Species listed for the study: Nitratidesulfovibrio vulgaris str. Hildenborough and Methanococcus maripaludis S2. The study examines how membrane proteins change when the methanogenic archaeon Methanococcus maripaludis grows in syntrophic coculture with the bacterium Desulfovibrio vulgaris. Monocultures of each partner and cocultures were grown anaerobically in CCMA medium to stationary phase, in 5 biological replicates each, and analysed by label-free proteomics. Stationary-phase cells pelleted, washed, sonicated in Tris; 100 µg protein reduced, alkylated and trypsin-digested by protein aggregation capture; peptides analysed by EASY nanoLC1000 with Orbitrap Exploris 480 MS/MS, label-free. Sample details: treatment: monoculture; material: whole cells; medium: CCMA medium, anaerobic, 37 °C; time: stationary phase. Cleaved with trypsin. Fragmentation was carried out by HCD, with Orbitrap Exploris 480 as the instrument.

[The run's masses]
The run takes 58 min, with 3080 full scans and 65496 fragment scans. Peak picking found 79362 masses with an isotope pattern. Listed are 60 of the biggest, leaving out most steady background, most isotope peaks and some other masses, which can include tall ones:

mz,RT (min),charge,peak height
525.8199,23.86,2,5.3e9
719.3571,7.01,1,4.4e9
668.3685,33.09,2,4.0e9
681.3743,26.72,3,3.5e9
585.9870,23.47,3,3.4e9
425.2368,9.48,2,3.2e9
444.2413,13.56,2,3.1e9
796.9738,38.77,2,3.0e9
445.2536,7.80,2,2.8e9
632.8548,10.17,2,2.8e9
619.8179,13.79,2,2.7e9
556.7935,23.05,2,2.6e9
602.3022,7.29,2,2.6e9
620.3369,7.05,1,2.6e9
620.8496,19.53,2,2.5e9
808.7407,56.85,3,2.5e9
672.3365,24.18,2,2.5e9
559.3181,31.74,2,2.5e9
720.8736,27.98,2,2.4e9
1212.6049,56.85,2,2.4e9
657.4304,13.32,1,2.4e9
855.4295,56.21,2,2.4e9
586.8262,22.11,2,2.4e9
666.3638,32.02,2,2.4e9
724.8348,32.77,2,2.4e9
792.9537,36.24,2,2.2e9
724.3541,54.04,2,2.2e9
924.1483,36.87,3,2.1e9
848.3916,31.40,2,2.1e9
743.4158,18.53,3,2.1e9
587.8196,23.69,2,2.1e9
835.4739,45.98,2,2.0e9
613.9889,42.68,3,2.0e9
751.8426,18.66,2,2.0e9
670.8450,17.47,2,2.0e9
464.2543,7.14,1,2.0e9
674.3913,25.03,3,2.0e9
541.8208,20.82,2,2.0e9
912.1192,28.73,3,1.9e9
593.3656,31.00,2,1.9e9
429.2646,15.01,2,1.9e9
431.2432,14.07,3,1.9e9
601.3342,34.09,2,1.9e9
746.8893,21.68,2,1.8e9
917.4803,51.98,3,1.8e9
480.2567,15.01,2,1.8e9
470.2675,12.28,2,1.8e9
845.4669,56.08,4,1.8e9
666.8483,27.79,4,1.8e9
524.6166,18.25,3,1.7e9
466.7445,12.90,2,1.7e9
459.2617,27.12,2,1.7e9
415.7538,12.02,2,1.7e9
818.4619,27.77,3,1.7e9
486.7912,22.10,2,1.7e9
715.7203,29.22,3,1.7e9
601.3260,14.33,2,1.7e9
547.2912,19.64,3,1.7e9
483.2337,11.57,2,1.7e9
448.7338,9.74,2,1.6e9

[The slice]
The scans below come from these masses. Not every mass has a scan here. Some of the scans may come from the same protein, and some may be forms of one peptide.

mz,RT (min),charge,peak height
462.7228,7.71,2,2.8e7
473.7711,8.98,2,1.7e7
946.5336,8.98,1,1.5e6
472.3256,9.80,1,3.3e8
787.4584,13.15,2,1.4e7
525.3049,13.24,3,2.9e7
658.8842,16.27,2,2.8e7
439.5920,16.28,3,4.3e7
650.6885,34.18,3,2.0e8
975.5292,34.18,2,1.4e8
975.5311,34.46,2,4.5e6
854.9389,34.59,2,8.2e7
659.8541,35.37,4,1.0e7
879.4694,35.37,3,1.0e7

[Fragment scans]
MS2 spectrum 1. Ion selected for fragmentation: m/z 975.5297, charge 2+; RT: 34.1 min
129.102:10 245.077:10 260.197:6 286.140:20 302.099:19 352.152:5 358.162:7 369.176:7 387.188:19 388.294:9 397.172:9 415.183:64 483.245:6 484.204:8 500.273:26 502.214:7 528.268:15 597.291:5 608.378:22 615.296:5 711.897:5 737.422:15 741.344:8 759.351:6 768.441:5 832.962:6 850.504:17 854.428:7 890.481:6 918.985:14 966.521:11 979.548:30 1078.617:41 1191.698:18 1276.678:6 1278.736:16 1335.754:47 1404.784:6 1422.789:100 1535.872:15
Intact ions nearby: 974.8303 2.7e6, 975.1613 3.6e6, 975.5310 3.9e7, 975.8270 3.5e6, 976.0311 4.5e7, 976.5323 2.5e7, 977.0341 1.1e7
Likeliest peptide: IGDEISGSIVELEGYKLK
Match confidence: very high, 99%
Could also be: none
Peak annotations:
129.102	y1-H2O+
245.077	int(DE)
260.197	y2+
286.140	b3+
302.099	int(GDE)
358.162	int(DEI)
387.188	a4+
388.294	y3+
397.172	b4-H2O+
415.183	b4+
500.273	a5+
528.268	b5+
597.291	b6-H2O+
608.378	y5+
615.296	b6+
711.897	y13++
737.422	y6+
741.344	b8-H2O+
759.351	b8+
768.441	y14++
832.962	y15++
850.504	y7+
854.428	b9-H2O+
890.481	y16++
918.985	y17++
966.521	prec-H2O++
979.548	y8+
1078.617	y9+
1191.698	y10+
1278.736	y11+
1335.754	y12+
1404.784	y13-H2O+
1422.789	y13+
1535.872	y14+

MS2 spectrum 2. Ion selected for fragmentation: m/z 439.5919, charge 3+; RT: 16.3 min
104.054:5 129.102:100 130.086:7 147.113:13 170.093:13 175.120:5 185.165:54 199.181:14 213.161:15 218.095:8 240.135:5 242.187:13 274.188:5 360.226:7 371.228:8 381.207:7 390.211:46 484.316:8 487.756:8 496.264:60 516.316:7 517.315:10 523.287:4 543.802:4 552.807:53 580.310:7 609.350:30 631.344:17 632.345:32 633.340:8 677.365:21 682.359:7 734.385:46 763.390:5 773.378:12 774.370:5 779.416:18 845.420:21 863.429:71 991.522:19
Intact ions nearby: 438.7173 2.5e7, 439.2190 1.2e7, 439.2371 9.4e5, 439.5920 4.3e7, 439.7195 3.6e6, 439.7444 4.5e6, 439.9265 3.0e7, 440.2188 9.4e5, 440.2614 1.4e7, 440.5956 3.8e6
Likeliest peptide: VLLKEGPGYNVK
Match confidence: very high, 99%
Could also be: none
Peak annotations:
129.102	y1-H2O+
130.086	y1-NH3+
147.113	y1+
185.165	a2+
213.161	b2+
242.187	int(LK)
360.226	y3+
371.228	int(LKE)
484.316	int(LLKE)
487.756	y9-NH3++
496.264	y9++
523.287	y4+
543.802	y10-H2O++
552.807	y10++
580.310	y5+
609.350	y11++
677.365	y6+
734.385	y7+
845.420	y8-H2O+
863.429	y8+
991.522	y9+

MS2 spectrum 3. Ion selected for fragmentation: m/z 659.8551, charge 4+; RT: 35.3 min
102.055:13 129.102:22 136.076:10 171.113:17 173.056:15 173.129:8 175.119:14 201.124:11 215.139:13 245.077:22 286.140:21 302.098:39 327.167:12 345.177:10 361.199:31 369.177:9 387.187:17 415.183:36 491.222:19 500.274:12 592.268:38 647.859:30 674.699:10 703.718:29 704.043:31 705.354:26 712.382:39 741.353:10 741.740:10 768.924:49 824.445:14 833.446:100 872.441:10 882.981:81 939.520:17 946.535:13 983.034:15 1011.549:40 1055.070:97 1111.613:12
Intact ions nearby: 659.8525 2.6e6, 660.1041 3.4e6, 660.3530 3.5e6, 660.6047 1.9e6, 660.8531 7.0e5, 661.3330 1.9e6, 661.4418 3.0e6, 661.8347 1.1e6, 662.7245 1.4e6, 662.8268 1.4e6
Compared with scan 1, the neutral mass is about 686.35 Da heavier. Recurring here: scan 1's b3+ and b4+. Shifted by that mass, divided by the ion's charge: scan 1's y2+ to 946.535 (y9+ here), y13++ to 1055.070 (y20++ here), y14++ to 1111.613 (y21++ here).
Likeliest peptide: IGDEISGSIVELEGYKLKITGGSDR
Match confidence: very high, 99%
Could also be: none
Peak annotations:
102.055	immonium E
136.076	immonium Y
171.113	b2+
173.056	int(GD)
173.129	int(IS-CO)
175.119	y1+
201.124	int(IS)
215.139	int(IT)
245.077	int(DE)
286.140	b3+
302.098	int(GDE)
345.177	int(ISGS)
387.187	a4+
415.183	b4+
491.222	y5+
592.268	y6+
647.859	y12++
674.699	y19+++
703.718	y20+++
705.354	y7+
712.382	y13++
768.924	y14++
824.445	y15-H2O++
833.446	y8+
872.441	b9+
882.981	y16++
939.520	y17++
946.535	y9+
983.034	y18++
1011.549	y19++
1055.070	y20++
1111.613	y21++

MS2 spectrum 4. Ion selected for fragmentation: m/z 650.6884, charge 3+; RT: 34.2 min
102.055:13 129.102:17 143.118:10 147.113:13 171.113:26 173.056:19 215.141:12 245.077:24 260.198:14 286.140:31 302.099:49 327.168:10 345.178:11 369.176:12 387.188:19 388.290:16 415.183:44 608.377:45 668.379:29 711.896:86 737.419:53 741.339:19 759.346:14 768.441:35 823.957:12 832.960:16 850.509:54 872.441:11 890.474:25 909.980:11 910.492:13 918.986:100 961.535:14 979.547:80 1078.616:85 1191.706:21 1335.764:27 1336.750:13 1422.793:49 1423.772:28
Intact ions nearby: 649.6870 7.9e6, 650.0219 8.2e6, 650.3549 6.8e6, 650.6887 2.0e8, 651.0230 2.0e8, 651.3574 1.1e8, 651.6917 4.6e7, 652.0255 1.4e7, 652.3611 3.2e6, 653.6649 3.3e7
Same neutral mass as scan 1, in a different charge state and at about the same time. Shared peaks include scan 1's y10+, y12+, y13+, y13++, y14++, y15++, y16++ and y17++.
Likeliest peptide: IGDEISGSIVELEGYKLK
Match confidence: very high, 99%
Could also be: none
Peak annotations:
102.055	immonium E
129.102	y1-H2O+
143.118	a2+
147.113	y1+
171.113	b2+
173.056	int(GD)
245.077	int(DE)
260.198	y2+
286.140	b3+
302.099	int(GDE)
345.178	int(ISGS)
387.188	a4+
388.290	y3+
415.183	b4+
608.377	y5+
668.379	y12++
711.896	y13++
737.419	y6+
741.339	b8-H2O+
759.346	b8+
768.441	y14++
823.957	y15-H2O++
832.960	y15++
850.509	y7+
872.441	b9+
890.474	y16++
909.980	y17-H2O++
918.986	y17++
961.535	y8-H2O+
979.547	y8+
1078.616	y9+
1191.706	y10+
1335.764	y12+
1422.793	y13+

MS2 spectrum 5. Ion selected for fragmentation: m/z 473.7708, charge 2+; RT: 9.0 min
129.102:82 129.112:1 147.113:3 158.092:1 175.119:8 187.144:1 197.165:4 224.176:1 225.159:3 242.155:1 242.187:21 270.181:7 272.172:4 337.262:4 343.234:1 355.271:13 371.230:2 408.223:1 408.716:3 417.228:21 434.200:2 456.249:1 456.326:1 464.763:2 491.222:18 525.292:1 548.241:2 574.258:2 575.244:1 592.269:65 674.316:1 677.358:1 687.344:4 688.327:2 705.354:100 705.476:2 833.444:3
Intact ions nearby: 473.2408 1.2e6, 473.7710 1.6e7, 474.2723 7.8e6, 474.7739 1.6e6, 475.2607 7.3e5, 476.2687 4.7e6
Relative to scan 3, the neutral mass is about 1689.86 Da lighter. Recurring here: scan 3's y1+, y5+, y6+, y7+ and y8+.
Likeliest peptide: LKITGGSDR
Match confidence: very high, 99%
Could also be: none
Peak annotations:
158.092	y1-NH3+
175.119	y1+
224.176	b2-H2O+
225.159	b2-NH3+
242.187	b2+
337.262	b3-H2O+
343.234	int(KIT)
355.271	b3+
408.223	y8-H2O++
408.716	y8-NH3++
417.228	y8++
434.200	y4+
464.763	prec-H2O++
491.222	y5+
574.258	y6-H2O+
575.244	y6-NH3+
592.269	y6+
687.344	y7-H2O+
688.327	y7-NH3+
705.354	y7+
833.444	y8+

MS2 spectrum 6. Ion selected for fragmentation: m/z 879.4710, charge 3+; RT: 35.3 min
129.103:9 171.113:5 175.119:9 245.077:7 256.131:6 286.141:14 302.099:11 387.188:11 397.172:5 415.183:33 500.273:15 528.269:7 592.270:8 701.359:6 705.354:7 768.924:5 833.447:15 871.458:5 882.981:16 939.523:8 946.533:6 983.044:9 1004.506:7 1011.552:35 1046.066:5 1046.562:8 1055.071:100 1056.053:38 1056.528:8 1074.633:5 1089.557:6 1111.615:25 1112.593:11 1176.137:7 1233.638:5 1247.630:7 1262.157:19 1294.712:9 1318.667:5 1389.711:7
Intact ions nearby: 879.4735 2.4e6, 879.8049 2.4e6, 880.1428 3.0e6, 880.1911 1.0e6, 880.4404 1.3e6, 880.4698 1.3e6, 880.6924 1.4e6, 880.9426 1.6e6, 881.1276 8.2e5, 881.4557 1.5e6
Same neutral mass as scan 3, at another charge and at about the same time. Shared peaks include scan 3's y9+, y14++, y16++, y17++, y18++, y19++, y20++ and y21++.
Likeliest peptide: IGDEISGSIVELEGYKLKITGGSDR
Match confidence: very high, 99%
Could also be: none
Peak annotations:
171.113	b2+
175.119	y1+
245.077	int(DE)
286.141	b3+
302.099	int(GDE)
387.188	a4+
397.172	b4-H2O+
415.183	b4+
500.273	a5+
528.269	b5+
592.270	y6+
705.354	y7+
768.924	y14++
833.447	y8+
882.981	y16++
939.523	y17++
946.533	y9+
983.044	y18++
1011.552	y19++
1046.066	y20-H2O++
1046.562	y20-NH3++
1055.071	y20++
1074.633	y10+
1111.615	y21++
1176.137	y22++
1233.638	y23++
1262.157	y24++
1294.712	y12+

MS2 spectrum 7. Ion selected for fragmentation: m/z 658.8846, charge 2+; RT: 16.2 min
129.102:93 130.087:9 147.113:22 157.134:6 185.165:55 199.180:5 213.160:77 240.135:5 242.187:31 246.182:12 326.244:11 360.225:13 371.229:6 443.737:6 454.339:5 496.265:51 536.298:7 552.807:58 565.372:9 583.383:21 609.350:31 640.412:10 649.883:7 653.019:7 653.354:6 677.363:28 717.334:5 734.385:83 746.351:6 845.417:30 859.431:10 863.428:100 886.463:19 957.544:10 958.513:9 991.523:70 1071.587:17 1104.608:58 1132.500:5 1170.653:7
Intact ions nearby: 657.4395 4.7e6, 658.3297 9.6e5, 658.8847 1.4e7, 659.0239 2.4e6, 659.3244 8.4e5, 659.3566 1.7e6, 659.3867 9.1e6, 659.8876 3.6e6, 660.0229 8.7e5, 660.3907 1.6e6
Same neutral mass as scan 2, in a different charge state and at about the same time. The peaks in common include scan 2's y3+, y6+, y7+, y8+, y9+, y9++, y10++ and y11++.
Likeliest peptide: VLLKEGPGYNVK
Match confidence: very high, 99%
Could also be: none
Peak annotations:
129.102	y1-H2O+
130.087	y1-NH3+
147.113	y1+
185.165	a2+
213.160	b2+
242.187	int(LK)
246.182	y2+
326.244	b3+
360.225	y3+
371.229	int(LKE)
454.339	b4+
496.265	y9++
536.298	b10++
552.807	y10++
565.372	b5-H2O+
583.383	b5+
609.350	y11++
649.883	prec-H2O++
677.363	y6+
734.385	y7+
845.417	y8-H2O+
863.428	y8+
957.544	b9+
991.523	y9+
1071.587	b10+
1104.608	y10+
1170.653	b11+

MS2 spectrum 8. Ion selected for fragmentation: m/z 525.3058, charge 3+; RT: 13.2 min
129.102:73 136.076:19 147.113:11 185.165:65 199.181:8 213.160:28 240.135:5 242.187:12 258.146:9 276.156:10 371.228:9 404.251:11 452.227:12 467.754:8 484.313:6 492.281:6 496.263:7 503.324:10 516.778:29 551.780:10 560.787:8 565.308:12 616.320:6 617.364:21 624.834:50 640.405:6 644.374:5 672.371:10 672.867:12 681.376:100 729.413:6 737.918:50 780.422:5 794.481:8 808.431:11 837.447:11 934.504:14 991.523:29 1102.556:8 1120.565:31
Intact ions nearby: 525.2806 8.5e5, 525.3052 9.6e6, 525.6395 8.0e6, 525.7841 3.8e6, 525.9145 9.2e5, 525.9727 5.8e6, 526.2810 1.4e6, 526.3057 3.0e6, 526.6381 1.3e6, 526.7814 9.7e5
Against scan 7, this peptide measures about 257.14 Da heavier. Recurring here: scan 7's b2+ and y1+. Shifted by that mass: that scan's y2+ to 503.324 (y4+ here), y3+ to 617.364 (y5+ here), y6+ to 934.504 (y8+ here), y7+ to 991.523 (y9+ here), y8+ to 1120.565 (y10+ here).
Likeliest peptide: VLLKEGPGYNVKEK
Match confidence: very high, 99%
Could also be: none
Peak annotations:
129.102	y1-H2O+
136.076	immonium Y
147.113	y1+
185.165	a2+
213.160	b2+
242.187	int(LK)
258.146	y2-H2O+
276.156	y2+
371.228	int(LKE)
404.251	y3+
467.754	y8++
484.313	int(LLKE)
492.281	y13+++
496.263	y9++
503.324	y4+
551.780	y10-H2O++
560.787	y10++
616.320	y11-NH3++
617.364	y5+
624.834	y11++
640.405	b6+
672.371	y12-H2O++
672.867	y12-NH3++
681.376	y12++
737.918	y13++
780.422	y6+
794.481	b8+
837.447	y7+
934.504	y8+
991.523	y9+
1102.556	y10-H2O+
1120.565	y10+

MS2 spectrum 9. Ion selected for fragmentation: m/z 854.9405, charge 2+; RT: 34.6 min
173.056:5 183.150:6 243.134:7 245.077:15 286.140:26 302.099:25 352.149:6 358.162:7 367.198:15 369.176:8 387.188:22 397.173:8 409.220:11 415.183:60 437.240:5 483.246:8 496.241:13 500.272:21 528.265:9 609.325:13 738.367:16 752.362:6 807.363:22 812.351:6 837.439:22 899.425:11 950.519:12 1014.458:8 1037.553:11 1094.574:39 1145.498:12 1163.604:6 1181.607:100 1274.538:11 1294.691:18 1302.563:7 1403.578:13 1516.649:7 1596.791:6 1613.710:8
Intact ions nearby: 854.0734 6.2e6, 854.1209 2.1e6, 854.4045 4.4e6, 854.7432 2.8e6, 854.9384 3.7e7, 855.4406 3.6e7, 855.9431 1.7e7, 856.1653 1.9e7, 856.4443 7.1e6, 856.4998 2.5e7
Relative to scan 4, this peptide measures about 241.18 Da lighter. Shared peaks include that scan's b3+ and b4+. Moved by the same mass: that scan's y5+ to 367.198 (y3+ here), y6+ to 496.241 (y4+ here), y7+ to 609.325 (y5+ here), y8+ to 738.367 (y6+ here), y9+ to 837.439 (y7+ here).
Likeliest peptide: IGDEISGSIVELEGYK
Match confidence: very high, 99%
Could also be: none
Peak annotations:
173.056	int(GD)
243.134	int(EI)
245.077	int(DE)
286.140	b3+
302.099	int(GDE)
358.162	int(DEI)
367.198	y3+
387.188	a4+
397.173	b4-H2O+
415.183	b4+
496.241	y4+
500.272	a5+
528.265	b5+
609.325	y5+
738.367	y6+
837.439	y7+
950.519	y8+
1037.553	y9+
1094.574	y10+
1163.604	y11-H2O+
1181.607	y11+
1294.691	y12+

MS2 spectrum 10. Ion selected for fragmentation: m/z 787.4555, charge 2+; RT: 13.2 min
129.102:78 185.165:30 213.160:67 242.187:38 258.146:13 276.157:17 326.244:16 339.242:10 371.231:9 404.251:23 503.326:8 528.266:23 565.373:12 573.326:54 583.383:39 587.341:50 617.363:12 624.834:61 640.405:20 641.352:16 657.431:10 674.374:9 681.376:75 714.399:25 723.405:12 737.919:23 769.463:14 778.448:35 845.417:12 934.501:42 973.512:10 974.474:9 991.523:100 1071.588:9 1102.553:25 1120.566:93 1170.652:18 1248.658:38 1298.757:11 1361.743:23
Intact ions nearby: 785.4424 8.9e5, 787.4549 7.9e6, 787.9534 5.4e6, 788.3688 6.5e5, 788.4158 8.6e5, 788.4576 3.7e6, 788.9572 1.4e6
Same neutral mass as scan 8, in a different charge state and at about the same time. The peaks in common include that scan's y3+, y5+, y8+, y9+, y10+, y11++, y12++ and y13++.
Likeliest peptide: VLLKEGPGYNVKEK
Match confidence: very high, 99%
Could also be: none
Peak annotations:
129.102	y1-H2O+
185.165	a2+
213.160	b2+
242.187	int(LK)
258.146	y2-H2O+
276.157	y2+
326.244	b3+
371.231	int(LKE)
404.251	y3+
565.373	b5-H2O+
583.383	b5+
617.363	y5+
624.834	y11++
640.405	b6+
681.376	y12++
714.399	b13++
737.919	y13++
778.448	prec-H2O++
934.501	y8+
973.512	y9-H2O+
991.523	y9+
1071.588	b10+
1102.553	y10-H2O+
1120.566	y10+
1170.652	b11+
1248.658	y11+
1298.757	b12+
1361.743	y12+

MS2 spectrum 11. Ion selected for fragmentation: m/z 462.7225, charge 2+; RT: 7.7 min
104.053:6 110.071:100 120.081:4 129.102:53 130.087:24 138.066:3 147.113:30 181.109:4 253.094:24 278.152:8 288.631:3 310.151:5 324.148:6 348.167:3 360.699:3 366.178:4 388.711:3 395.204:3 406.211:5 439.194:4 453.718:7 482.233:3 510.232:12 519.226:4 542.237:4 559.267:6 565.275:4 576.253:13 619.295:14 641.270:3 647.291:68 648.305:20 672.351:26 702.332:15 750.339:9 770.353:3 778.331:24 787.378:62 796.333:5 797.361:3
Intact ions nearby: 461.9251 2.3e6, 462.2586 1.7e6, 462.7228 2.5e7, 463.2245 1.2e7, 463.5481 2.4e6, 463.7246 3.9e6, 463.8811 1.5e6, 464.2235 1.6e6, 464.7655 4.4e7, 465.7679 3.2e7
Likeliest peptide: HDIH(ox)GAMK
Match confidence: high, 90%
Could also be: none
Peak annotations:
104.053	immonium M
110.071	immonium H
129.102	y1-H2O+
130.087	y1-NH3+
147.113	y1+
253.094	b2+
278.152	y2+
288.631	b5++
324.148	b6++
348.167	b3-H2O+
366.178	b3+
395.204	int(IH(ox)GA)
406.211	y4+
439.194	int(DIH(ox)G)
453.718	prec-H2O++
542.237	y5-NH3+
559.267	y5+
576.253	b5+
619.295	a6+
647.291	b6+
672.351	y6+
750.339	a7+
770.353	y7-NH3+
778.331	b7+
787.378	y7+

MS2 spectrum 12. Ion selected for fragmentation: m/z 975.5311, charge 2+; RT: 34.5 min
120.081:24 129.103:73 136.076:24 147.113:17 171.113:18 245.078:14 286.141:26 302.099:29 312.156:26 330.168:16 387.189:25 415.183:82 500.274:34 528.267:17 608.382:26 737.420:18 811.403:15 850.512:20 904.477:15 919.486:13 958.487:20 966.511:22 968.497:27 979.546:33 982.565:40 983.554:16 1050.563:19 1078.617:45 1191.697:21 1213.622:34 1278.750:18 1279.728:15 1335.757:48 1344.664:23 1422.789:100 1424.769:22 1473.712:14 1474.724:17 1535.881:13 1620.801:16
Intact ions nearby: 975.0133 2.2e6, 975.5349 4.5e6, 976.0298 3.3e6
The same precursor as scan 1 and at about the same time. Shared peaks include scan 1's y6+, y7+, y8+, y9+, y10+, y12+, y13+ and y14+.
Likeliest peptide: IGDEISGSIVELEGYKLK
Match confidence: very high, 99%
Could also be: none
Peak annotations:
129.103	y1-H2O+
136.076	immonium Y
147.113	y1+
171.113	b2+
245.078	int(DE)
286.141	b3+
302.099	int(GDE)
387.189	a4+
415.183	b4+
500.274	a5+
528.267	b5+
608.382	y5+
737.420	y6+
850.512	y7+
979.546	y8+
1078.617	y9+
1191.697	y10+
1335.757	y12+
1422.789	y13+
1535.881	y14+
Looks chimeric with: ESIFEMYNEEYVIRK, 2+, precursor 975.47. Ions: b3+ 330.168, y8+ 1050.563, y9+ 1213.622, y10+ 1344.664, y11+ 1473.712

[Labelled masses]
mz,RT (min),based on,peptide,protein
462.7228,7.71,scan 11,HDIH(ox)GAMK,rps6e
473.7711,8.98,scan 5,LKITGGSDR,rps6e
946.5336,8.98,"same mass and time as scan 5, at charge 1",LKITGGSDR,rps6e
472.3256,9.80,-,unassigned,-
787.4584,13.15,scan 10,VLLKEGPGYNVKEK,rps6e
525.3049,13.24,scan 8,VLLKEGPGYNVKEK,rps6e
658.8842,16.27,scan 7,VLLKEGPGYNVK,rps6e
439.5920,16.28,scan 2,VLLKEGPGYNVK,rps6e
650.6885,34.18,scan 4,IGDEISGSIVELEGYKLK,rps6e
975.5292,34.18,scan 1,IGDEISGSIVELEGYKLK,rps6e
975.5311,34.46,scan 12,IGDEISGSIVELEGYKLK,rps6e
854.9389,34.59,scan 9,IGDEISGSIVELEGYK,rps6e
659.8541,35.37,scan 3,IGDEISGSIVELEGYKLKITGGSDR,rps6e
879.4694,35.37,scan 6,IGDEISGSIVELEGYKLKITGGSDR,rps6e

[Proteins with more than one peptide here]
- Scans 1, 2, 3, 4, 5, 6, 7, 8, 9, 10, 11 and 12: 7 peptides of Small ribosomal subunit protein eS6 (rps6e, Q6LXY7). These scans cover residues 30-54, 61-68 and 71-84 of its 124 residues.